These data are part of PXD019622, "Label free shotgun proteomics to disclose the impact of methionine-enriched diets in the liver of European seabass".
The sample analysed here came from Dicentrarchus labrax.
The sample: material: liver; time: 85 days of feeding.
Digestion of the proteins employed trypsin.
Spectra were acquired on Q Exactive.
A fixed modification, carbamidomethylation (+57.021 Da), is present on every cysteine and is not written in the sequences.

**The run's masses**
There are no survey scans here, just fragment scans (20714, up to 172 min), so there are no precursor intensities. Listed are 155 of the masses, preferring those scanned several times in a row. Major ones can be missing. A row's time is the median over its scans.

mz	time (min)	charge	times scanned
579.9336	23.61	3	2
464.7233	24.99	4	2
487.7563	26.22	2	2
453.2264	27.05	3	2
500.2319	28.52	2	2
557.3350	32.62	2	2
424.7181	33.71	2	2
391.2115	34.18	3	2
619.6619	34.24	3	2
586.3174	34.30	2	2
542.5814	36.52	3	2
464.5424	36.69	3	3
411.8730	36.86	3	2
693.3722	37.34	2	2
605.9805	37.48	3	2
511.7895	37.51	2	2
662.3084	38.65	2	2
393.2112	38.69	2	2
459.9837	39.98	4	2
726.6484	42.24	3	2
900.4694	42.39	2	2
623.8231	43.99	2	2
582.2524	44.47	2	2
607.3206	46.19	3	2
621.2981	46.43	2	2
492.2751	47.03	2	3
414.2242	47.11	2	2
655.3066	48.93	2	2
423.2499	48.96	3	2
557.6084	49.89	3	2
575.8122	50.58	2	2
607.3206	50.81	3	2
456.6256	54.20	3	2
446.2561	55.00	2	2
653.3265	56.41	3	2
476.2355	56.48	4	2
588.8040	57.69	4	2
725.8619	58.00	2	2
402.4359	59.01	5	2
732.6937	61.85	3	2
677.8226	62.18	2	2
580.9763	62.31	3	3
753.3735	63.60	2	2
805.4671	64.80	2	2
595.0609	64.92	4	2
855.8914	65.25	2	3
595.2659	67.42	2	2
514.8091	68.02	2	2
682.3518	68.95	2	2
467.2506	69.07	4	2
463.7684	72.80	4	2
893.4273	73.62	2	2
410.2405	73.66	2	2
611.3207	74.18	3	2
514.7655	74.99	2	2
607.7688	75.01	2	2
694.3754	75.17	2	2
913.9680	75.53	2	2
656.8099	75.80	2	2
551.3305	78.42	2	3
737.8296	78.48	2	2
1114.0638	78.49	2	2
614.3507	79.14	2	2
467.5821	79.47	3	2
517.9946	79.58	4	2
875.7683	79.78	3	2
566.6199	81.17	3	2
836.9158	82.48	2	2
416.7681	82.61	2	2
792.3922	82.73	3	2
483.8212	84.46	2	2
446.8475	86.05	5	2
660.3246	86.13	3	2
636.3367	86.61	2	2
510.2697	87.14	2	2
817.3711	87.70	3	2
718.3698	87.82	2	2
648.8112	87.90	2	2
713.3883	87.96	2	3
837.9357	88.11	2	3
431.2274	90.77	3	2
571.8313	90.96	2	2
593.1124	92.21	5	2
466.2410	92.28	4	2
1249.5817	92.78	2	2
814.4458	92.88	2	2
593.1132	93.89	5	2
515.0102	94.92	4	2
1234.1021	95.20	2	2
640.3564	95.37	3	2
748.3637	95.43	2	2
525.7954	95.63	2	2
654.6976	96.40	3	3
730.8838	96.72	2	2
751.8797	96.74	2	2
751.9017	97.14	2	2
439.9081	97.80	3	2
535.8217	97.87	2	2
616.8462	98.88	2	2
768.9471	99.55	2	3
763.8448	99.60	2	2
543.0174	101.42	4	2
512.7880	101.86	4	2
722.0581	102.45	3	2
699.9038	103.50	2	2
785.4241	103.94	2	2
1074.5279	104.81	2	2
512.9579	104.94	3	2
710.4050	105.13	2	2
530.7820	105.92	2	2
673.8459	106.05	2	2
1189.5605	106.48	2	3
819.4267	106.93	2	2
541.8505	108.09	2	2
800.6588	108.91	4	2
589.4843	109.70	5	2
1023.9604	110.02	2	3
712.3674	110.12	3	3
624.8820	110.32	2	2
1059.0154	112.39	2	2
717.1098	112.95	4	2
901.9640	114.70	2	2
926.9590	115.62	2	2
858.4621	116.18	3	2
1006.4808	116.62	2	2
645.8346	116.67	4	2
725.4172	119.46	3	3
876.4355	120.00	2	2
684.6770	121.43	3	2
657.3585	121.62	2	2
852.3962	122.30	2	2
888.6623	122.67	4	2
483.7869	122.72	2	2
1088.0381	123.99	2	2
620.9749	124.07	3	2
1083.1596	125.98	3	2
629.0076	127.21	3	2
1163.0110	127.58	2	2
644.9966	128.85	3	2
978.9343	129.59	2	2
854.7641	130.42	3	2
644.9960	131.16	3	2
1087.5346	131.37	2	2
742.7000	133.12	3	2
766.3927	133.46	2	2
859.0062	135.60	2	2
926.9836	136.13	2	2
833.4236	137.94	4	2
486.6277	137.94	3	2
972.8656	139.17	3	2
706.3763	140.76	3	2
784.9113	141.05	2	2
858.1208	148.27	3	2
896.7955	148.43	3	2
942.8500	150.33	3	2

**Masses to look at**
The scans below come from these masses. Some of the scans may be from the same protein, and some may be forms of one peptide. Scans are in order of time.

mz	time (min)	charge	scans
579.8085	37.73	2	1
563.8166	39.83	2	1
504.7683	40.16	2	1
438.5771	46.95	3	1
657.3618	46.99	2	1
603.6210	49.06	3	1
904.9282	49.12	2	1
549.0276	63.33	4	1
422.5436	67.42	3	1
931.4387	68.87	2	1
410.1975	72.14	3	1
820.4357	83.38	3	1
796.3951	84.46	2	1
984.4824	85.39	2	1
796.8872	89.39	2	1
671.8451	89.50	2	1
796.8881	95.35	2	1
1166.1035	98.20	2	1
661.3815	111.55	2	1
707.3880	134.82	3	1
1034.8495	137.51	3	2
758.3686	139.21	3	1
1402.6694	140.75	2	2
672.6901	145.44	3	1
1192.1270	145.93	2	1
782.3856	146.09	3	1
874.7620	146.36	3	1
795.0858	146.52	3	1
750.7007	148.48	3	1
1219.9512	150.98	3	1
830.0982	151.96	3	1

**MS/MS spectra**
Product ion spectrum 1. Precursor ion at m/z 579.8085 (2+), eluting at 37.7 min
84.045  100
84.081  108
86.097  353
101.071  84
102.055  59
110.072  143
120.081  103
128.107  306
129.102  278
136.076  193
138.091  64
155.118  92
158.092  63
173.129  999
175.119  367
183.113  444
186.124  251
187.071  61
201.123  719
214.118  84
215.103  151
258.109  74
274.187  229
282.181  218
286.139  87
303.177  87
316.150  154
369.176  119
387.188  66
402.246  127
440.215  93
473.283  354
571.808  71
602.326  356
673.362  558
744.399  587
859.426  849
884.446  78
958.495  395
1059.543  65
Call: VTVDAAEAVQR
Confidence in the match: confident
Source protein: Isocitrate dehydrogenase [NADP] (idh1, A0A8C4IYQ0)
Peaks accounted for:
- y1, 175.119
- y2, 303.177
- y3, 402.246
- y4, 473.283
- y5, 602.326
- y6, 673.362
- y7, 744.399
- y8, 859.426
- y9, 958.495
- y10, 1059.543
- b2, 201.123
- y1-NH3, 158.092
- b2-H2O, 183.113
- b3-H2O, 282.181
- a2, 173.129
- internal-DA, 187.071
- internal-VD, 215.103
- internal-DAA, 258.109
- internal-VDA, 286.139
- internal-TVD, 316.150
- internal-TVDA, 387.188
- imm E-H2O, 84.045
- imm Q, 101.071
- imm E, 102.055

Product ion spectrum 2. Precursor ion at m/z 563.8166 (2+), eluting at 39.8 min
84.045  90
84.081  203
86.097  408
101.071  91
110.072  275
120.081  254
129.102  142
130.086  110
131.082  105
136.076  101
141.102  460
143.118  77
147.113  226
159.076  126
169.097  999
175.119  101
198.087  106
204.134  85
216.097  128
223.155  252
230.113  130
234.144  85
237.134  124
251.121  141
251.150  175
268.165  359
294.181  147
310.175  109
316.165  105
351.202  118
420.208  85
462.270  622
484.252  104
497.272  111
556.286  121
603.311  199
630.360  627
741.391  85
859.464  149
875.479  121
Call: PAVTQPAPAFK
Confidence in the match: confident
Source protein: Thioredoxin-dependent peroxide reductase, mitochondrial (A0A8C4GLM6)
Peaks accounted for:
- y1, 147.113
- y2, 294.181
- y4, 462.270
- y6, 630.360
- y8, 859.464
- b2, 169.097
- b3, 268.165
- b5, 497.272
- y1-H2O, 129.102
- y1-NH3, 130.086
- y7-NH3, 741.391
- b4-H2O, 351.202
- a2, 141.102
- internal-TQ, 230.113
- internal-PAF, 316.165
- internal-PAPAF, 484.252
- imm Q-NH3, 84.045
- imm K-NH3, 84.081
- imm Q, 101.071
- imm F, 120.081

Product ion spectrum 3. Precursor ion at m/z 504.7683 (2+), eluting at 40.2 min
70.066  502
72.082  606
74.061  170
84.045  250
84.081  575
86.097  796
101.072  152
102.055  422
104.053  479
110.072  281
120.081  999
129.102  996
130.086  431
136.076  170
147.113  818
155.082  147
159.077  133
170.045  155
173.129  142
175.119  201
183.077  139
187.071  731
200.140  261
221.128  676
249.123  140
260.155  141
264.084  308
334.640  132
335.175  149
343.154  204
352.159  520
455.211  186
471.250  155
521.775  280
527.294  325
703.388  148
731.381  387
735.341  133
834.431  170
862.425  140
Call: RGEALFGMK
Confidence in the match: confident
Source protein: peptidylprolyl isomerase (fkbp4, A0A8C4IJJ5)
Peaks accounted for:
- y1, 147.113
- y3, 335.175
- b5, 527.294
- b7, 731.381
- b8, 862.425
- y1-H2O, 129.102
- y1-NH3, 130.086
- a7, 703.388
- a8, 834.431
- imm E-H2O, 84.045
- imm K-NH3, 84.081
- imm L/I, 86.097
- imm E, 102.055
- imm M, 104.053
- imm F, 120.081

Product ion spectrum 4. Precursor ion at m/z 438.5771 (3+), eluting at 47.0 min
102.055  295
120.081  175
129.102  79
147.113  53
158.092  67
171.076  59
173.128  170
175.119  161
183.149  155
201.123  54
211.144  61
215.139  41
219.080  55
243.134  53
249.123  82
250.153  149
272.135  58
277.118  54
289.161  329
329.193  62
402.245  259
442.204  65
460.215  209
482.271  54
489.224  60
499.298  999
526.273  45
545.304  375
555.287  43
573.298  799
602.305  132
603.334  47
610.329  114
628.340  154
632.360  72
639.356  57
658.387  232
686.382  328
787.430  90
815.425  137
Call: RSESLIEPLGGR
Confidence in the match: confident
Source protein: Ubiquinol-cytochrome c reductase core protein 2a (LOC127356605, A0A8C4GW69)
Peaks accounted for:
- y1, 175.119
- y3, 289.161
- y4, 402.245
- y5, 499.298
- y5^2+, 250.153
- y6, 628.340
- b4, 460.215
- b5, 573.298
- b6, 686.382
- b7, 815.425
- y1-NH3, 158.092
- y3-NH3, 272.135
- y5-NH3, 482.271
- y6-H2O, 610.329
- b4-H2O, 442.204
- b5-H2O, 555.287
- a5, 545.304
- a6, 658.387
- a7, 787.430
- internal-SL-CO, 173.128
- internal-PL-CO, 183.149
- internal-SL, 201.123
- internal-PL, 211.144
- internal-IE-CO, 215.139
- internal-IE, 243.134
- imm E, 102.055

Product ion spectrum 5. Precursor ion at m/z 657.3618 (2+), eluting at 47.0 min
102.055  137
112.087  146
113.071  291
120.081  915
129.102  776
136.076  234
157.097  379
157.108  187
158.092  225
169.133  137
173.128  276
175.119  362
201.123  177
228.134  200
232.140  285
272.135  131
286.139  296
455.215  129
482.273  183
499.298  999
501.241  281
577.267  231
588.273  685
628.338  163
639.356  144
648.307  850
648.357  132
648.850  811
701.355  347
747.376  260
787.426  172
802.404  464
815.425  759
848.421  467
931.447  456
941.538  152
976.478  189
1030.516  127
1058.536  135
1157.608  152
Same neutral mass as scan 4, at another charge and at about the same time. Recurring here: scan 4's b7, y1, y5 and y6.
Call: RSESLIEPLGGR
Confidence in the match: confident
Source protein: Ubiquinol-cytochrome c reductase core protein 2a (LOC127356605, A0A8C4GW69)
Peaks accounted for:
- y1, 175.119
- y2, 232.140
- y5, 499.298
- y6, 628.338
- y9, 941.538
- y11, 1157.608
- b7, 815.425
- y1-H2O, 157.108
- y1-NH3, 158.092
- y3-NH3, 272.135
- y5-NH3, 482.273
- a7, 787.426
- prec-H2O^2+, 648.357
- prec-NH3^2+, 648.850
- internal-LGG, 228.134
- imm E, 102.055
- imm R-NH3, 112.087

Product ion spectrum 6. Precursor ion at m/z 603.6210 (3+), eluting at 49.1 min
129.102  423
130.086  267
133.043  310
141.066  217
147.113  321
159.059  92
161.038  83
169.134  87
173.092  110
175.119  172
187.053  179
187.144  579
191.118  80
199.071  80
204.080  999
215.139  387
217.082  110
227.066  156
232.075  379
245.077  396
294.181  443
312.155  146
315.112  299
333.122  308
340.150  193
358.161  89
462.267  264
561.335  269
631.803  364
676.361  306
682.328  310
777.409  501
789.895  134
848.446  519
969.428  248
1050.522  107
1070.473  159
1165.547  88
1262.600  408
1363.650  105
Call: CATITPDENRVEEFK
Confidence in the match: confident
Source protein: Isocitrate dehydrogenase [NADP] (idh1, A0A8C4IYQ0)
Peaks accounted for:
- y1, 147.113
- y2, 294.181
- y8, 1050.522
- y9, 1165.547
- y10, 1262.600
- y10^2+, 631.803
- y11, 1363.650
- y11^2+, 682.328
- b2, 232.075
- b3, 333.122
- y1-H2O, 129.102
- y1-NH3, 130.086
- b3-H2O, 315.112
- a1, 133.043
- a2, 204.080
- internal-AT, 173.092
- internal-TI-CO, 187.144
- internal-TI, 215.139
Likely interfering peptide: EDIATDVTVSR, charge 2, m/z 603.30; its peaks: y1 175.119, b2 245.077, b3 358.161, y4 462.267, y5 561.335, y6 676.361, y7 777.409, y8 848.446

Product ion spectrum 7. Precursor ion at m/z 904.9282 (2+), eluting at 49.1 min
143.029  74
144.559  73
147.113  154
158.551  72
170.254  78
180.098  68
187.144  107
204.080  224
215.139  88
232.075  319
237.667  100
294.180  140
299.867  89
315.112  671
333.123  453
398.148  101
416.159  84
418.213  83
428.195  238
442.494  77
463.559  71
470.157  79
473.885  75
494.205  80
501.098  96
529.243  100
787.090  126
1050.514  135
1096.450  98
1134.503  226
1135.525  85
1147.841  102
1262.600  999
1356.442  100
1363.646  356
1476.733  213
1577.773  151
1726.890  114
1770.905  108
The same neutral mass as scan 6, at another charge and at about the same time. The peaks in common include that scan's b2, b3, y1, y2, y8, y10 and y11.
Call: CATITPDENRVEEFK
Confidence in the match: confident
Source protein: Isocitrate dehydrogenase [NADP] (idh1, A0A8C4IYQ0)
Peaks accounted for:
- y1, 147.113
- y2, 294.180
- y8, 1050.514
- y10, 1262.600
- y11, 1363.646
- y12, 1476.733
- y13, 1577.773
- b2, 232.075
- b3, 333.123
- b3-H2O, 315.112
- b4-H2O, 428.195
- b5-H2O, 529.243
- a2, 204.080
- internal-TI-CO, 187.144
- internal-TI, 215.139

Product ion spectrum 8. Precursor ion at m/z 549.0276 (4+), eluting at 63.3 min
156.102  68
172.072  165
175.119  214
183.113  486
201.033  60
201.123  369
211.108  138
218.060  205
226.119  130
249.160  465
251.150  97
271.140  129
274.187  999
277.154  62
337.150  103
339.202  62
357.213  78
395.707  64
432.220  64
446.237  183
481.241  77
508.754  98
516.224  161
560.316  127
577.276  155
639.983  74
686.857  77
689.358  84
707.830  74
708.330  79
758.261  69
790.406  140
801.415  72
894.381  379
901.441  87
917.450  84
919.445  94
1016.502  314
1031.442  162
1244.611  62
Call: YLGCVDIKDLPETEKQER
Confidence in the match: confident
Source protein: 26S proteasome non-ATPase regulatory subunit 13 (psmd13, A0A8P4KGT8)
Peaks accounted for:
- y1, 175.119
- y3, 432.220
- y4, 560.316
- y5, 689.358
- y6, 790.406
- y6^2+, 395.707
- y7, 919.445
- y8, 1016.502
- y8^2+, 508.754
- y10, 1244.611
- y11^2+, 686.857
- b2, 277.154
- y7-H2O, 901.441
- a2, 249.160
- internal-DIK, 357.213

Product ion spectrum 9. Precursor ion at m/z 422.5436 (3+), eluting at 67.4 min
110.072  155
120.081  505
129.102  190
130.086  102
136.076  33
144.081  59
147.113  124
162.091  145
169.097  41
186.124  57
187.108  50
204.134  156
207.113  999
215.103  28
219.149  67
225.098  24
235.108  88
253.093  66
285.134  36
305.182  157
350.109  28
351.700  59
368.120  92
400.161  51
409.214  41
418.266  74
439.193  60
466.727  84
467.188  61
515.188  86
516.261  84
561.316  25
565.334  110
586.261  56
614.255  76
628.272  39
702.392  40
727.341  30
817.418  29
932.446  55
Call: SFVDDHFITGK
Confidence in the match: confident
Source protein: Ubiquinol-cytochrome c reductase core protein 2a (LOC127356605, A0A8C4GW69)
Peaks accounted for:
- y1, 147.113
- y2, 204.134
- y3, 305.182
- y4, 418.266
- y5, 565.334
- y6, 702.392
- y6^2+, 351.700
- y7, 817.418
- y7^2+, 409.214
- y8, 932.446
- y8^2+, 466.727
- y9^2+, 516.261
- b2, 235.108
- y1-H2O, 129.102
- y1-NH3, 130.086
- y2-H2O, 186.124
- y2-NH3, 187.108
- a2, 207.113
- internal-VD, 215.103
- internal-DH-CO, 225.098
- internal-DH, 253.093
- internal-HF, 285.134
- internal-DDH, 368.120
- internal-DHF, 400.161
- internal-VDDH, 467.188
- internal-DDHF, 515.188
- imm H, 110.072
- imm F, 120.081

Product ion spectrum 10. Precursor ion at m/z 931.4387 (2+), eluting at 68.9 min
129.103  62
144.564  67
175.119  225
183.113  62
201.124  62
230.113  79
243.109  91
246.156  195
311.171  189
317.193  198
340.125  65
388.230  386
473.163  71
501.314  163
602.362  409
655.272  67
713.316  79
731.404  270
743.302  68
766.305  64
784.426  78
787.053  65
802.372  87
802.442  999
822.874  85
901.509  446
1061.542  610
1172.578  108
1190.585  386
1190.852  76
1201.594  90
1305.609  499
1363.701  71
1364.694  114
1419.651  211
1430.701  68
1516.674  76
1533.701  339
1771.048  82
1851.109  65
Call: VTQNNDECVAETLAAAR
Confidence in the match: confident
Source protein: Crystallin J1C (A0A8C4I4B9)
Peaks accounted for:
- y1, 175.119
- y2, 246.156
- y3, 317.193
- y4, 388.230
- y5, 501.314
- y6, 602.362
- y7, 731.404
- y8, 802.442
- y9, 901.509
- y10, 1061.542
- y11, 1190.585
- y12, 1305.609
- y13, 1419.651
- y14, 1533.701
- b2, 201.124
- y8-H2O, 784.426
- y11-H2O, 1172.578
- y14-NH3, 1516.674
- y15-NH3^2+, 822.874
- b2-H2O, 183.113
- b3-H2O, 311.171
- b6-NH3, 655.272
- internal-TQ, 230.113
- internal-QN, 243.109
- internal-NNDE, 473.163

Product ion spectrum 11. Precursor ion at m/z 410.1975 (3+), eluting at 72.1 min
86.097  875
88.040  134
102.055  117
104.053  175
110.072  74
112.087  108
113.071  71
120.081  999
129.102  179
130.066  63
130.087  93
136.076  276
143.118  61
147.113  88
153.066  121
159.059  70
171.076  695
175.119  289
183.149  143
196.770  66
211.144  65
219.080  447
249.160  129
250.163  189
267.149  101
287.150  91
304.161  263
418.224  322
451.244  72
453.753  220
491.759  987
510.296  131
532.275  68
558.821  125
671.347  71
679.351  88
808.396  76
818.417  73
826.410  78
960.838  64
Call: DMFFRVEER
Confidence in the match: confident
Source protein: Hypoxia up-regulated protein 1 (hyou1, A0A8C4DSY5)
Peaks accounted for:
- y1, 175.119
- y2, 304.161
- y4, 532.275
- y6^2+, 418.224
- y7^2+, 491.759
- y5-NH3, 671.347
- y6-NH3, 818.417
- a1, 88.040
- a2, 219.080
- internal-FFR, 451.244
- imm E, 102.055
- imm M, 104.053
- imm R-NH3, 112.087
- imm F, 120.081

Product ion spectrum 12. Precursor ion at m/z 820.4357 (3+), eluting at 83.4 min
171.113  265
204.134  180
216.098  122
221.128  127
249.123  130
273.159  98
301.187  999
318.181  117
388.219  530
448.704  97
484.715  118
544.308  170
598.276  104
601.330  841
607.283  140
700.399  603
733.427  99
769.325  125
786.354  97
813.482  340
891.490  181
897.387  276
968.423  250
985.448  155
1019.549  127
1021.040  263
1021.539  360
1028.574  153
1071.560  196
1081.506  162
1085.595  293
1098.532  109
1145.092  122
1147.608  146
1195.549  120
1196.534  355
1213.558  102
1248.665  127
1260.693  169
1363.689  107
Call: VAFTGSTEVGHLIQQASGSSNLKK
Confidence in the match: fairly confident
Source protein: aldehyde dehydrogenase (NAD(+)) (LOC127367446, A0A8C4I7D7)
Peaks accounted for:
- y7, 733.427
- y9, 891.490
- y10, 1019.549
- y11, 1147.608
- y12, 1260.693
- y20^2+, 1021.040
- y21^2+, 1071.560
- y22^2+, 1145.092
- b2, 171.113
- b3, 318.181
- y20^2+ isotope, 1021.539
Likely interfering peptide: QGTFHSQQALDYGSQLVGGVSPGK, charge 3, m/z 821.07; its peaks: y2 204.134, y3 301.187, y4 388.219, y6 544.308, y7 601.330, y8 700.399, b7 786.354, y9 813.482, b9 985.448, y11 1028.574, y12 1085.595, b10 1098.532, b11 1213.558, y13 1248.665, y14 1363.689

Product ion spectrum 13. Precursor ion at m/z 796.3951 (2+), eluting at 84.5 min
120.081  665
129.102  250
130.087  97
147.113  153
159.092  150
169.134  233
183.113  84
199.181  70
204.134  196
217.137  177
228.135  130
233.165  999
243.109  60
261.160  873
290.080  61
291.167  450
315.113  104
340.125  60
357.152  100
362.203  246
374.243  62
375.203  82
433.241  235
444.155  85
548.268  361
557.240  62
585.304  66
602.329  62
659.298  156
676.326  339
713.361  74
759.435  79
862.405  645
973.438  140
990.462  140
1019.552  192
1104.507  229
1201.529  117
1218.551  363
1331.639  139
Call: LFINNQWQDAASGK
Confidence in the match: confident
Source protein: aldehyde dehydrogenase (NAD(+)) (LOC127367446, A0A8C4I7D7)
Peaks accounted for:
- y1, 147.113
- y2, 204.134
- y3, 291.167
- y4, 362.203
- y5, 433.241
- y6, 548.268
- y7, 676.326
- y8, 862.405
- y9, 990.462
- y10, 1104.507
- y11, 1218.551
- y12, 1331.639
- b2, 261.160
- b3, 374.243
- b5, 602.329
- y1-H2O, 129.102
- y1-NH3, 130.087
- y7-NH3, 659.298
- y9-NH3, 973.438
- y11-NH3, 1201.529
- b5-NH3, 585.304
- b6-NH3, 713.361
- a2, 233.165
- internal-IN, 228.135
- internal-NQ, 243.109
- internal-NNQ, 357.152
- internal-FIN, 375.203
- imm F, 120.081
- imm W, 159.092

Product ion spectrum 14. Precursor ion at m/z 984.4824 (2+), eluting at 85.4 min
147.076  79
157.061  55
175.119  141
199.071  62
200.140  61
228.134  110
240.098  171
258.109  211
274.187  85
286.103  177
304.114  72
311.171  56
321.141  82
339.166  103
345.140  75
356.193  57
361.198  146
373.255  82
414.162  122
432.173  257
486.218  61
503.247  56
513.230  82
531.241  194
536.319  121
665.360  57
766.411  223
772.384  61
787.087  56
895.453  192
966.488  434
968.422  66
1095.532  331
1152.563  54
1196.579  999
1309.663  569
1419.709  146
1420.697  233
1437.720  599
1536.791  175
Call: SSEQVQLTEAETEYVVR
Confidence in the match: confident
Source protein: Coatomer subunit gamma (copg2, A0A8C4I4I6)
Peaks accounted for:
- y1, 175.119
- y2, 274.187
- y3, 373.255
- y4, 536.319
- y5, 665.360
- y6, 766.411
- y7, 895.453
- y8, 966.488
- y9, 1095.532
- y10, 1196.579
- y11, 1309.663
- y12, 1437.720
- y13, 1536.791
- b3, 304.114
- b4, 432.173
- b5, 531.241
- b7, 772.384
- y12-H2O, 1419.709
- y12-NH3, 1420.697
- b2-H2O, 157.061
- b3-H2O, 286.103
- b4-H2O, 414.162
- b5-H2O, 513.230
- a2, 147.076
- a5, 503.247
- internal-QV-CO, 200.140
- internal-QV, 228.134
- internal-EQ-H2O, 240.098
- internal-EQ, 258.109
- internal-SEQ, 345.140
- internal-QVQ, 356.193

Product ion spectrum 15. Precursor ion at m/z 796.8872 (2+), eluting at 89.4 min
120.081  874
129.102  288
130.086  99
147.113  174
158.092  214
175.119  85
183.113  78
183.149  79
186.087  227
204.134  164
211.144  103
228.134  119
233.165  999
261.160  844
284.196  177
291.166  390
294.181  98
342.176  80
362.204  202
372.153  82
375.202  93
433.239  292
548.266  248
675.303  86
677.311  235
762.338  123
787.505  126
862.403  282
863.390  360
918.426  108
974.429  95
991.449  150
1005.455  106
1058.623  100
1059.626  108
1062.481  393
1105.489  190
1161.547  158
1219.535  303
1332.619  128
Against scan 13, this peptide measures about 0.98 Da heavier. Recurring here: that scan's b2, y1, y2, y3, y4, y5 and y6. Shifted by that mass: that scan's y7 to 677.311, y8 to 863.390, y9 to 991.449, y10 to 1105.489, y11 to 1219.535.
Call: LFINNQWQ[+0.9840]DAASGK
Confidence in the match: confident
Source protein: aldehyde dehydrogenase (NAD(+)) (LOC127367446, A0A8C4I7D7)
Peaks accounted for:
- y1, 147.113
- y2, 204.134
- y3, 291.166
- y4, 362.204
- y5, 433.239
- y6, 548.266
- y7, 677.311
- y8, 863.390
- y9, 991.449
- y10, 1105.489
- y11, 1219.535
- y12, 1332.619
- b2, 261.160
- y1-H2O, 129.102
- y1-NH3, 130.086
- y9-NH3, 974.429
- a2, 233.165
- internal-IN, 228.134
- internal-INN, 342.176
- internal-FIN, 375.202
- imm F, 120.081

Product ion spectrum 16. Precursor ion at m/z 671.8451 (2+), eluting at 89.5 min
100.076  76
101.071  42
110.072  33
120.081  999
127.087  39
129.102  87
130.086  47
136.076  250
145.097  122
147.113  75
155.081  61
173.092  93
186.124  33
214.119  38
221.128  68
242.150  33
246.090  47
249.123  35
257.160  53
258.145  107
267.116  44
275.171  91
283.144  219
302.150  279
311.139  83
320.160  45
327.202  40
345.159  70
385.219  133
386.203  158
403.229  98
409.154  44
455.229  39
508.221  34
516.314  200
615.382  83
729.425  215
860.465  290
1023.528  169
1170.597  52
Call: ATFYMNVLQQK
Confidence in the match: confident
Source protein: Coatomer subunit gamma (copg2, A0A8C4I4I6)
Peaks accounted for:
- y1, 147.113
- y2, 275.171
- y3, 403.229
- y4, 516.314
- y5, 615.382
- y6, 729.425
- y7, 860.465
- y8, 1023.528
- y9, 1170.597
- b2, 173.092
- b3, 320.160
- y1-H2O, 129.102
- y1-NH3, 130.086
- y2-H2O, 257.160
- y2-NH3, 258.145
- y3-H2O, 385.219
- y3-NH3, 386.203
- b2-H2O, 155.081
- b3-H2O, 302.150
- a2, 145.097
- internal-NV-CO, 186.124
- internal-NV, 214.119
- internal-TF-CO, 221.128
- internal-LQ, 242.150
- internal-MN, 246.090
- internal-TF, 249.123
- internal-FY-CO, 283.144
- internal-FY, 311.139
- internal-NVL, 327.202
- internal-MNV, 345.159
- internal-YMN, 409.154
- internal-YMNV, 508.221
- imm Q, 101.071
- imm F, 120.081
- imm Y, 136.076

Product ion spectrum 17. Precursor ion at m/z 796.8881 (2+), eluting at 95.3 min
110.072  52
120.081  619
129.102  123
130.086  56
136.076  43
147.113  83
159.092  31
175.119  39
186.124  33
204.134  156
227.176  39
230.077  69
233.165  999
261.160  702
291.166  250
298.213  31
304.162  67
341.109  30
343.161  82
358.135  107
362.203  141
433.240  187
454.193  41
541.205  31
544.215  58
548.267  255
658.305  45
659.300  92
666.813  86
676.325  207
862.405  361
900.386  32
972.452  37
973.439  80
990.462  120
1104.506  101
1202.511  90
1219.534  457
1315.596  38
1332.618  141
The same precursor as scan 15, but 6 min later. A modification may sit on another residue here, which would move the fragments between the two sites. The peaks in common include scan 15's y1, y2, y3, y4, y5, y6, y11 and y12.
Call: LFIN[+0.9840]NQWQDAASGK
Confidence in the match: fairly confident
Next best: LFINN[+0.9840]QWQDAASGK [doubtful]
Source protein: aldehyde dehydrogenase (NAD(+)) (LOC127367446, A0A8C4I7D7)
Peaks accounted for (best match):
- y1, 147.113
- y2, 204.134
- y3, 291.166
- y4, 362.203
- y5, 433.240
- y6, 548.267
- y7, 676.325
- y8, 862.405
- y9, 990.462
- y10, 1104.506
- y11, 1219.534
- y12, 1332.618
- y12^2+, 666.813
- b2, 261.160
- y1-H2O, 129.102
- y1-NH3, 130.086
- y2-H2O, 186.124
- y7-NH3, 659.300
- y9-H2O, 972.452
- y9-NH3, 973.439
- y11-NH3, 1202.511
- y12-NH3, 1315.596
- a2, 233.165
- internal-N[+0.9840]N, 230.077
- internal-IN[+0.9840]N, 343.161
- internal-N[+0.9840]NQ, 358.135
- internal-N[+0.9840]NQW, 544.215
- imm F, 120.081
- imm W, 159.092

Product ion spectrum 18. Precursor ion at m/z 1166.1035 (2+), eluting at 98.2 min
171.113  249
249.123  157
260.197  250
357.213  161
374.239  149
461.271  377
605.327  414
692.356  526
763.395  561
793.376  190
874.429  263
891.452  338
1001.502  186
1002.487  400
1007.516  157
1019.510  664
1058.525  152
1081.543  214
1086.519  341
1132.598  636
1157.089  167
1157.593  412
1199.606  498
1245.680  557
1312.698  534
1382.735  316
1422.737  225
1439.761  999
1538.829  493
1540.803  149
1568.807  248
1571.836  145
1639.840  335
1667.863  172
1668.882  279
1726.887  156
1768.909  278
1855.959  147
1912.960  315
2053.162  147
Compared with scan 12, the neutral mass is about 128.09 Da lighter. Recurring here: scan 12's b2. Moved by the same mass: scan 12's y7 to 605.327 (y6 here), y9 to 763.395 (y8 here), y10 to 891.452 (y9 here), y11 to 1019.510 (y10 here), y12 to 1132.598 (y11 here).
Call: VAFTGSTEVGHLIQQASGSSNLK
Confidence in the match: confident
Source protein: aldehyde dehydrogenase (NAD(+)) (LOC127367446, A0A8C4I7D7)
Peaks accounted for:
- y2, 260.197
- y3, 374.239
- y4, 461.271
- y6, 605.327
- y7, 692.356
- y8, 763.395
- y9, 891.452
- y10, 1019.510
- y11, 1132.598
- y12, 1245.680
- y13, 1382.735
- y14, 1439.761
- y15, 1538.829
- y16, 1667.863
- y17, 1768.909
- y18, 1855.959
- y19, 1912.960
- y20^2+, 1007.516
- b2, 171.113
- b8, 793.376
- b11, 1086.519
- b12, 1199.606
- b13, 1312.698
- b15, 1568.807
- b16, 1639.840
- b17, 1726.887
- y3-NH3, 357.213
- y10-H2O, 1001.502
- y10-NH3, 1002.487
- b9-H2O, 874.429
- b14-H2O, 1422.737
- a11, 1058.525
- a15, 1540.803
- prec-H2O^2+, 1157.089
- prec-NH3^2+, 1157.593
- internal-FT, 249.123

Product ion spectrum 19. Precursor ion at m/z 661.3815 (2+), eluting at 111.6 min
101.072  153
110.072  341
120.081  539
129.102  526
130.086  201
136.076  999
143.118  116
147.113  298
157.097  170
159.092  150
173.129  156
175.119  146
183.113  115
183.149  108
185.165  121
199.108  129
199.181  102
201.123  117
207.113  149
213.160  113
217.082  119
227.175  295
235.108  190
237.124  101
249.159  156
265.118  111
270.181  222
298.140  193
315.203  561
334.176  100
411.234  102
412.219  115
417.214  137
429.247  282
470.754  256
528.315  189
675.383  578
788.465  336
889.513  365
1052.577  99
Call: VGLYTIFVNPAK
Confidence in the match: confident
Source protein: DDB1-and CUL4-associated factor 8 (dcaf8, A0A8C4I984)
Peaks accounted for:
- y1, 147.113
- y3, 315.203
- y4, 429.247
- y5, 528.315
- y6, 675.383
- y7, 788.465
- y8, 889.513
- y9, 1052.577
- b2, 157.097
- b3, 270.181
- y1-NH3, 130.086
- y2-NH3, 201.123
- y4-H2O, 411.234
- y4-NH3, 412.219
- a2, 129.102
- internal-YT-CO, 237.124
- internal-YT, 265.118
- internal-GLY, 334.176
- imm F, 120.081
- imm Y, 136.076

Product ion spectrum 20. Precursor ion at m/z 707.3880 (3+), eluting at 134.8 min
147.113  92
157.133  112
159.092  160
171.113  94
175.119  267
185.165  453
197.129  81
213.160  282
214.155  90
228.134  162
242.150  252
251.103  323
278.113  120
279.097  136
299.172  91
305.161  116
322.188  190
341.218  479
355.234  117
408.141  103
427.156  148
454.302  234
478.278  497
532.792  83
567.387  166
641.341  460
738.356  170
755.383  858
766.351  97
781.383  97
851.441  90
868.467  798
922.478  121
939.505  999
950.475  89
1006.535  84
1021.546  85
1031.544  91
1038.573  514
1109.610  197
Call: VLQLINDNTAVALNYGVFR
Confidence in the match: confident
Source protein: Hypoxia up-regulated protein 1 (hyou1, A0A8C4DSY5)
Peaks accounted for:
- y1, 175.119
- y2, 322.188
- y4, 478.278
- y5, 641.341
- y6, 755.383
- y7, 868.467
- y8, 939.505
- y9, 1038.573
- y10, 1109.610
- b2, 213.160
- b3, 341.218
- b4, 454.302
- b5, 567.387
- y2-NH3, 305.161
- y6-NH3, 738.356
- y7-NH3, 851.441
- y8-NH3, 922.478
- y9-NH3, 1021.546
- a2, 185.165
- internal-AV, 171.113
- internal-LQ-CO, 214.155
- internal-IN, 228.134
- internal-LQ, 242.150
- internal-NY, 278.113
- internal-ALN, 299.172
- internal-LQL, 355.234

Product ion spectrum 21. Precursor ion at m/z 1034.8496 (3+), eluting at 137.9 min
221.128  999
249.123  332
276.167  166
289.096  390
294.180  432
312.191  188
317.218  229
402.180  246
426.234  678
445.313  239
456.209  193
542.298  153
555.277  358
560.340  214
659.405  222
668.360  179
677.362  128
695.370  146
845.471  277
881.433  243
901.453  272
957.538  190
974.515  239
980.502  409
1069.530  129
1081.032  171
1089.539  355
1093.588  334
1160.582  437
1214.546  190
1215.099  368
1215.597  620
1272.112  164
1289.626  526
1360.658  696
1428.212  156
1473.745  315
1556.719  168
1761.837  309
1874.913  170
Call: TFPTINPATGEVICQIAEADEADVDKAVK
Confidence in the match: confident
Source protein: aldehyde dehydrogenase (NAD(+)) (LOC127367446, A0A8C4I7D7)
Peaks accounted for:
- y3, 317.218
- y4, 445.313
- y5, 560.340
- y6, 659.405
- y8, 845.471
- y9, 974.515
- y10, 1089.539
- y11, 1160.582
- y12, 1289.626
- y13, 1360.658
- y14, 1473.745
- y16, 1761.837
- y17, 1874.913
- y23^2+, 1215.099
- y24^2+, 1272.112
- b2, 249.123
- b5-H2O, 542.298
- a2, 221.128
- internal-CQ, 289.096
- internal-PTI-H2O, 294.180
- internal-PTI, 312.191
- internal-ICQ, 402.180
- internal-PTIN, 426.234
- internal-PATGE, 456.209
- internal-PATGEV, 555.277
- y23^2+ isotope, 1215.597

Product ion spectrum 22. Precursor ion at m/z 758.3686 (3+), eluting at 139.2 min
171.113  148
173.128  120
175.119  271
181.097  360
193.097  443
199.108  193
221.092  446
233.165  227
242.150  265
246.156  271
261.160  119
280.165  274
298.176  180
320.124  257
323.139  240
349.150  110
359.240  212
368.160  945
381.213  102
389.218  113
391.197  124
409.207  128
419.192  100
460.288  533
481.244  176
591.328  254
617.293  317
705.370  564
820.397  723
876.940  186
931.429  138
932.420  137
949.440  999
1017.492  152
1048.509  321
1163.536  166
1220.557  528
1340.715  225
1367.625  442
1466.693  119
Call: GYFIQPTVFGDVEDNMTIAR
Confidence in the match: confident
Source protein: aldehyde dehydrogenase (NAD(+)) (LOC127367446, A0A8C4I7D7)
Peaks accounted for:
- y1, 175.119
- y2, 246.156
- y3, 359.240
- y4, 460.288
- y5, 591.328
- y6, 705.370
- y7, 820.397
- y8, 949.440
- y9, 1048.509
- y10, 1163.536
- y11, 1220.557
- y12, 1367.625
- y13, 1466.693
- b2, 221.092
- b3, 368.160
- b4, 481.244
- y8-H2O, 931.429
- y8-NH3, 932.420
- a2, 193.097
- internal-PT-CO, 171.113
- internal-PT-H2O, 181.097
- internal-PT, 199.108
- internal-FI-CO, 233.165
- internal-IQ, 242.150
- internal-FI, 261.160
- internal-PTV-H2O, 280.165
- internal-PTV, 298.176
- internal-FGD, 320.124
- internal-FIQ, 389.218
- internal-VFGD, 419.192
- internal-PTVFGD, 617.293

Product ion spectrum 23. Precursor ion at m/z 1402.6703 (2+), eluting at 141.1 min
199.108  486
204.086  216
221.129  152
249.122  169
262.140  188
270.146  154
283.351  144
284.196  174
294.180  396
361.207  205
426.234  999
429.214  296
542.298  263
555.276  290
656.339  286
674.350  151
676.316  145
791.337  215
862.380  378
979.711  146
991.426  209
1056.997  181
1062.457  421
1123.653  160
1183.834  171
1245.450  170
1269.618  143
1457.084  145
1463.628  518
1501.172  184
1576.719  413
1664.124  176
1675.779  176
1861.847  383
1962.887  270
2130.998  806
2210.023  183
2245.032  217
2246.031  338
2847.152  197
Compared with scan 21, this peptide measures about 298.20 Da lighter. The peaks in common include scan 21's b2. Shifted by that mass: that scan's y5 to 262.140 (y2 here), y6 to 361.207 (y3 here), y9 to 676.316 (y6 here), y10 to 791.337 (y7 here), y11 to 862.380 (y8 here).
Call: TFPTINPATGEVICQIAEADEADVDK
Confidence in the match: confident
Source protein: aldehyde dehydrogenase (NAD(+)) (LOC127367446, A0A8C4I7D7)
Peaks accounted for:
- y2, 262.140
- y3, 361.207
- y6, 676.316
- y7, 791.337
- y8, 862.380
- y9, 991.426
- y10, 1062.457
- y13, 1463.628
- y14, 1576.719
- y15, 1675.779
- y17, 1861.847
- y18, 1962.887
- y20, 2130.998
- y21, 2245.032
- b2, 249.122
- b6, 674.350
- y20-H2O^2+, 1056.997
- y24-H2O^2+, 1269.618
- b4-H2O, 429.214
- b5-H2O, 542.298
- b6-H2O, 656.339
- a2, 221.129
- internal-PT, 199.108
- internal-PAT, 270.146
- internal-PTIN, 426.234
- internal-PATGEV, 555.276
- y21 isotope, 2246.031

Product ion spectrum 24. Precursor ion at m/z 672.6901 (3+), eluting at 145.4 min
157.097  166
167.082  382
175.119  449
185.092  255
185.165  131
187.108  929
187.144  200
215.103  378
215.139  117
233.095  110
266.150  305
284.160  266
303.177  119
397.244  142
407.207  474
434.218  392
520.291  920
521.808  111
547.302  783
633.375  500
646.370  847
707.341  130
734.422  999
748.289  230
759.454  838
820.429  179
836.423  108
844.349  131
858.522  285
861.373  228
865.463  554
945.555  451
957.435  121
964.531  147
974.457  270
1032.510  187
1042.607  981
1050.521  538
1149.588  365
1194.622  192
Call: FGAQNDDLLPSVLVLMQR
Confidence in the match: confident
Source protein: Coatomer subunit gamma (copg2, A0A8C4I4I6)
Peaks accounted for:
- y1, 175.119
- y2, 303.177
- y3, 434.218
- y4, 547.302
- y5, 646.370
- y6, 759.454
- y7, 858.522
- y8, 945.555
- y9, 1042.607
- y9^2+, 521.808
- b7, 748.289
- b8, 861.373
- b9, 974.457
- b8-NH3, 844.349
- b9-NH3, 957.435
- internal-PS-CO, 157.097
- internal-PS-H2O, 167.082
- internal-PS, 185.092
- internal-SV, 187.108
- internal-PSV-H2O, 266.150
- internal-PSV, 284.160
- internal-LPSV, 397.244

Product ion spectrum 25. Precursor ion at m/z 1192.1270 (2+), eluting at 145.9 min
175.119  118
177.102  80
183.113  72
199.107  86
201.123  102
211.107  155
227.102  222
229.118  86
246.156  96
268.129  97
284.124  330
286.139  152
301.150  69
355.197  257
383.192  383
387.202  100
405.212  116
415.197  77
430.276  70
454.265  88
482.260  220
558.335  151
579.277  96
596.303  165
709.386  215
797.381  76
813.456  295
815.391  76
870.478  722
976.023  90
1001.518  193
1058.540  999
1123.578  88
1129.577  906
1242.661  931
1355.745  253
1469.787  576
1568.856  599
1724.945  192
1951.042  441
Call: EVGFPEGVVNILAGMGPSAGAAIAR
Confidence in the match: confident
Source protein: aldehyde dehydrogenase (NAD(+)) (LOC127367446, A0A8C4I7D7)
Peaks accounted for:
- y1, 175.119
- y2, 246.156
- y4, 430.276
- y6, 558.335
- y9, 813.456
- y10, 870.478
- y11, 1001.518
- y12, 1058.540
- y13, 1129.577
- y14, 1242.661
- y15, 1355.745
- y16, 1469.787
- y17, 1568.856
- y19, 1724.945
- y21, 1951.042
- y21^2+, 976.023
- b2, 229.118
- b3, 286.139
- b8, 815.391
- b2-H2O, 211.107
- b3-H2O, 268.129
- b4-H2O, 415.197
- b8-H2O, 797.381
- b11-H2O, 1123.578
- a2, 201.123
- internal-PE-CO, 199.107
- internal-PE, 227.102
- internal-PEG, 284.124
- internal-PEGV, 383.192
- internal-PEGVV, 482.260
- internal-PEGVVN, 596.303

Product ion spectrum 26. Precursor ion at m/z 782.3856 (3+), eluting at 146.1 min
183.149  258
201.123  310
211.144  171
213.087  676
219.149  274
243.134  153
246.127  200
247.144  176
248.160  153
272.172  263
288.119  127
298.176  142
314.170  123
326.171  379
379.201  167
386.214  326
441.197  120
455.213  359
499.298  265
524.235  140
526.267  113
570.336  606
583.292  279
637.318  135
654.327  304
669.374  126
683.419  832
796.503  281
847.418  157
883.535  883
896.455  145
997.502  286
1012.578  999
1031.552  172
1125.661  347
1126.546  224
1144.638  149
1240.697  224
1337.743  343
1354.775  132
Call: VFSEALEAVCIETIEAGFMTK
Confidence in the match: confident
Source protein: Isocitrate dehydrogenase [NADP] (idh1, A0A8C4IYQ0)
Peaks accounted for:
- y2, 248.160
- y3, 379.201
- y4, 526.267
- y5, 583.292
- y6, 654.327
- y8, 896.455
- y9, 997.502
- y10, 1126.546
- b2, 247.144
- b8, 847.418
- a2, 219.149

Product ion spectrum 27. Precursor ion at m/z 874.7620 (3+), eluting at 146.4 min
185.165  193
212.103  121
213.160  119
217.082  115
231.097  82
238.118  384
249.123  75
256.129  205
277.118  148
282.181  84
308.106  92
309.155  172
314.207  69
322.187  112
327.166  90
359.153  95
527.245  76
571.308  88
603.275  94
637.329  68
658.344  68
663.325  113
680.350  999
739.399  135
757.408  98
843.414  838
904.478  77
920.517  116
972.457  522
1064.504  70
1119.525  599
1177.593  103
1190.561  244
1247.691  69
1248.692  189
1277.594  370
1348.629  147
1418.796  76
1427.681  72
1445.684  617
Call: LVTEQSVFCLPASAFEYPNFFR
Confidence in the match: confident
Source protein: Tyrosine aminotransferase (tat, A0A8P4G758)
Peaks accounted for:
- y2, 322.187
- y5, 680.350
- y6, 843.414
- y7, 972.457
- y8, 1119.525
- y9, 1190.561
- y10, 1277.594
- y11, 1348.629
- y12, 1445.684
- b2, 213.160
- b3, 314.207
- b5, 571.308
- b6, 658.344
- b7, 757.408
- b8, 904.478
- b9, 1064.504
- b10, 1177.593
- y5-NH3, 663.325
- y12-H2O, 1427.681
- b7-H2O, 739.399
- a2, 185.165
- internal-PN, 212.103
- internal-TE, 231.097
- internal-PAS-H2O, 238.118
- internal-FE-CO, 249.123
- internal-PAS, 256.129
- internal-FE, 277.118
- internal-LPA, 282.181
- internal-FC, 308.106
- internal-PASA, 327.166
- internal-PASAFE, 603.275

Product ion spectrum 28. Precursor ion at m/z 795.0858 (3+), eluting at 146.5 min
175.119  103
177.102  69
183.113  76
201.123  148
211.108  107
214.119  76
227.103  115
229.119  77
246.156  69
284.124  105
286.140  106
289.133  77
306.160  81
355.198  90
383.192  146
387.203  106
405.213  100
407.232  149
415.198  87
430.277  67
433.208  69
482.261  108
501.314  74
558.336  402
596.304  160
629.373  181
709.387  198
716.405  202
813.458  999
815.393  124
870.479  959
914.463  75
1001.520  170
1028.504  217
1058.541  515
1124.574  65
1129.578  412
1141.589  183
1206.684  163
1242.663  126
Same neutral mass as scan 25, in a different charge state. Shared peaks include that scan's y4, y6, y9, y10, y11, y12, y13 and y14.
Call: EVGFPEGVVNILAGMGPSAGAAIAR
Confidence in the match: confident
Source protein: aldehyde dehydrogenase (NAD(+)) (LOC127367446, A0A8C4I7D7)
Peaks accounted for:
- y1, 175.119
- y2, 246.156
- y4, 430.277
- y5, 501.314
- y6, 558.336
- y7, 629.373
- y8, 716.405
- y9, 813.458
- y9^2+, 407.232
- y10, 870.479
- y11, 1001.520
- y12, 1058.541
- y13, 1129.578
- y14, 1242.663
- b2, 229.119
- b3, 286.140
- b4, 433.208
- b8, 815.393
- b9, 914.463
- b10, 1028.504
- b11, 1141.589
- b2-H2O, 211.108
- b4-H2O, 415.198
- a2, 201.123
- a4, 405.213
- internal-VN, 214.119
- internal-PE, 227.103
- internal-PEG, 284.124
- internal-PEGV, 383.192
- internal-PEGVV, 482.261
- internal-PEGVVN, 596.304

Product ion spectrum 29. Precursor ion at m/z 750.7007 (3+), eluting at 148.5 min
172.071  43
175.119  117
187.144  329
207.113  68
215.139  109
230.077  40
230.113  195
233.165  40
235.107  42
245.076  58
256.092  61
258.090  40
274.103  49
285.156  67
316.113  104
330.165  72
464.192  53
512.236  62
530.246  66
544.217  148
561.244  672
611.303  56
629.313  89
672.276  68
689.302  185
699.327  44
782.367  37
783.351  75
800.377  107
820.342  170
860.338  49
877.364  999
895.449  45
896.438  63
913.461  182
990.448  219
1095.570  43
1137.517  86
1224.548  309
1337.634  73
Call: TLDEAVGNIISFLGMQPCER
Confidence in the match: confident
Source protein: Coatomer subunit gamma (copg2, A0A8C4I4I6)
Peaks accounted for:
- y1, 175.119
- y3, 464.192
- y4, 561.244
- y5, 689.302
- y6, 820.342
- y7, 877.364
- y8, 990.448
- y9, 1137.517
- y10, 1224.548
- y11, 1337.634
- y16^2+, 896.438
- b2, 215.139
- b3, 330.165
- b5, 530.246
- b6, 629.313
- b8, 800.377
- b9, 913.461
- y4-NH3, 544.217
- y5-NH3, 672.276
- y7-NH3, 860.338
- b5-H2O, 512.236
- b6-H2O, 611.303
- b8-H2O, 782.367
- b8-NH3, 783.351
- b9-H2O, 895.449
- b11-H2O, 1095.570
- a2, 187.144
- internal-GN, 172.071
- internal-SF-CO, 207.113
- internal-SF, 235.107
- internal-DE, 245.076
- internal-PC, 258.090
- internal-GNI, 285.156
- internal-DEA, 316.113

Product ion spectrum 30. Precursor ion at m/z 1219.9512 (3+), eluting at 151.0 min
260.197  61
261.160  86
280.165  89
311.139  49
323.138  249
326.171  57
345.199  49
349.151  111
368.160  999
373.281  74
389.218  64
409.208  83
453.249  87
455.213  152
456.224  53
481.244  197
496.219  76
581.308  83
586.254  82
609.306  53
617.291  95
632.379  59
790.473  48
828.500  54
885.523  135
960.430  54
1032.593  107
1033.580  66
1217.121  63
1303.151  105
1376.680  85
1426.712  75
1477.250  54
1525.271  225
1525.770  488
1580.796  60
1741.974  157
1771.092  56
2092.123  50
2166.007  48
Call: GYFIQPTVFGDVEDNMTIAREEIFGPVMQILK
Confidence in the match: fairly confident
Source protein: aldehyde dehydrogenase (NAD(+)) (LOC127367446, A0A8C4I7D7)
Peaks accounted for:
- y2, 260.197
- y3, 373.281
- y5, 632.379
- y7, 828.500
- y8, 885.523
- y9, 1032.593
- y21^2+, 1217.121
- y23^2+, 1303.151
- y24^2+, 1376.680
- y27^2+, 1525.271
- b3, 368.160
- b4, 481.244
- b5, 609.306
- y28-NH3^2+, 1580.796
- a4, 453.249
- a5, 581.308
- internal-FI, 261.160
- internal-YF, 311.139
- internal-FIQ, 389.218
- internal-PVMQ, 456.224
- internal-PTVFGD, 617.291
- y27^2+ isotope, 1525.770

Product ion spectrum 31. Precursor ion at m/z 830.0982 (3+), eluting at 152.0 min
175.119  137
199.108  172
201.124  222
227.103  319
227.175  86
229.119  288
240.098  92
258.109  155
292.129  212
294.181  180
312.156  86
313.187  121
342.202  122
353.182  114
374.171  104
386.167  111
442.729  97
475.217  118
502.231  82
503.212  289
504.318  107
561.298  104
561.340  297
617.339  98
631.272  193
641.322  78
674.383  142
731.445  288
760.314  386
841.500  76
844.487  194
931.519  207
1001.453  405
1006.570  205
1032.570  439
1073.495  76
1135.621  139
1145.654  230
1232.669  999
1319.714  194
Call: [-17.0265]-QDIYQEQLAAIPEFQGLGPLFK
Confidence in the match: confident
Source protein: Coatomer subunit gamma (copg2, A0A8C4I4I6)
Peaks accounted for:
- y2, 294.181
- y4, 504.318
- y5, 561.340
- y7, 731.445
- y9, 1006.570
- y10, 1135.621
- y11, 1232.669
- b4, 503.212
- b5, 631.272
- b6, 760.314
- b8, 1001.453
- a3, 312.156
- a4, 475.217
- internal-PE-CO, 199.108
- internal-PE, 227.103
- internal-QE-H2O, 240.098
- internal-QE, 258.109
- internal-YQ, 292.129
- internal-QLA, 313.187
- internal-PEF, 374.171
- internal-QEQ, 386.167
- internal-PEFQ, 502.231
Likely interfering peptide: DLISSLTSGLLTIGDR, charge 2, m/z 830.96; its peaks: y1 175.119, b2 229.119, b3 342.202, y5 561.298, y6 674.383, y8 844.487, y9 931.519, y10 1032.570, y11 1145.654, y13 1319.714

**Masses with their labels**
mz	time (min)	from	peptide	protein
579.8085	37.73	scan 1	VTVDAAEAVQR	idh1
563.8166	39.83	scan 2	PAVTQPAPAFK	Thioredoxin-dependent peroxide reductase, mitochondrial (A0A8C4GLM6)
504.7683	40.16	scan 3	RGEALFGMK	fkbp4
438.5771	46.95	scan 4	RSESLIEPLGGR	Ubiquinol-cytochrome c reductase core protein 2a (A0A8C4GW69)
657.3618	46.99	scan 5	RSESLIEPLGGR	Ubiquinol-cytochrome c reductase core protein 2a (A0A8C4GW69)
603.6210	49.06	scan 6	CATITPDENRVEEFK	idh1
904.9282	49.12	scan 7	CATITPDENRVEEFK	idh1
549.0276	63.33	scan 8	YLGCVDIKDLPETEKQER	psmd13
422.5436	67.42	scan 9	SFVDDHFITGK	Ubiquinol-cytochrome c reductase core protein 2a (A0A8C4GW69)
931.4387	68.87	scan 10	VTQNNDECVAETLAAAR	Crystallin J1C (A0A8C4I4B9)
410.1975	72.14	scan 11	DMFFRVEER	hyou1
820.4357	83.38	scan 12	VAFTGSTEVGHLIQQASGSSNLKK	aldehyde dehydrogenase (NAD(+)) (A0A8C4I7D7)
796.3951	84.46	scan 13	LFINNQWQDAASGK	aldehyde dehydrogenase (NAD(+)) (A0A8C4I7D7)
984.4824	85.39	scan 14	SSEQVQLTEAETEYVVR	copg2
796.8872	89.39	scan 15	LFINNQWQ[+0.9840]DAASGK	aldehyde dehydrogenase (NAD(+)) (A0A8C4I7D7)
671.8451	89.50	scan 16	ATFYMNVLQQK	copg2
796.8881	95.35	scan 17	LFIN[+0.9840]NQWQDAASGK (site uncertain)	aldehyde dehydrogenase (NAD(+)) (A0A8C4I7D7)
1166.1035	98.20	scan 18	VAFTGSTEVGHLIQQASGSSNLK	aldehyde dehydrogenase (NAD(+)) (A0A8C4I7D7)
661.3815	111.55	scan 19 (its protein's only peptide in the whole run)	VGLYTIFVNPAK	dcaf8 (rests on one peptide)
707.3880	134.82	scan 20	VLQLINDNTAVALNYGVFR	hyou1
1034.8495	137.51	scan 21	TFPTINPATGEVICQIAEADEADVDKAVK	aldehyde dehydrogenase (NAD(+)) (A0A8C4I7D7)
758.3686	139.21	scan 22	GYFIQPTVFGDVEDNMTIAR	aldehyde dehydrogenase (NAD(+)) (A0A8C4I7D7)
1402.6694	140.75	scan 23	TFPTINPATGEVICQIAEADEADVDK	aldehyde dehydrogenase (NAD(+)) (A0A8C4I7D7)
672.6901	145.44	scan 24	FGAQNDDLLPSVLVLMQR	copg2
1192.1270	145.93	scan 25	EVGFPEGVVNILAGMGPSAGAAIAR	aldehyde dehydrogenase (NAD(+)) (A0A8C4I7D7)
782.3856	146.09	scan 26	VFSEALEAVCIETIEAGFMTK	idh1
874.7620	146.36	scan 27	LVTEQSVFCLPASAFEYPNFFR	tat
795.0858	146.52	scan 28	EVGFPEGVVNILAGMGPSAGAAIAR	aldehyde dehydrogenase (NAD(+)) (A0A8C4I7D7)
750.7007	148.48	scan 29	TLDEAVGNIISFLGMQPCER	copg2
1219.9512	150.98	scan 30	GYFIQPTVFGDVEDNMTIAREEIFGPVMQILK	aldehyde dehydrogenase (NAD(+)) (A0A8C4I7D7)
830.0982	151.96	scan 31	[-17.0265]-QDIYQEQLAAIPEFQGLGPLFK	copg2

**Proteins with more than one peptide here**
- Scans 1, 6, 7 and 26: 3 peptides of Isocitrate dehydrogenase [NADP] (idh1, A0A8C4IYQ0). These scans cover residues 73-83, 90-104 and 370-390 of its 431 residues.
- Scans 4, 5 and 9: 2 peptides of Ubiquinol-cytochrome c reductase core protein 2a (LOC127356605, A0A8C4GW69). These scans cover residues 20-31 and 213-223 of its 473 residues.
- Scans 11 and 20: 2 peptides of Hypoxia up-regulated protein 1 (hyou1, A0A8C4DSY5). These scans cover residues 192-210 and 789-797 of its 986 residues.
- Scans 12, 13, 15, 17, 18, 21, 22, 23, 25, 28 and 30: 8 peptides of aldehyde dehydrogenase (NAD(+)) (LOC127367446, A0A8C4I7D7). These scans cover residues 76-118, 264-288, 295-318 and 432-463 of its 554 residues.
- Scans 14, 16, 24, 29 and 31: 5 peptides of Coatomer subunit gamma (copg2, A0A8C4I4I6). These scans cover residues 548-565, 578-588, 660-698 and 845-864 of its 923 residues.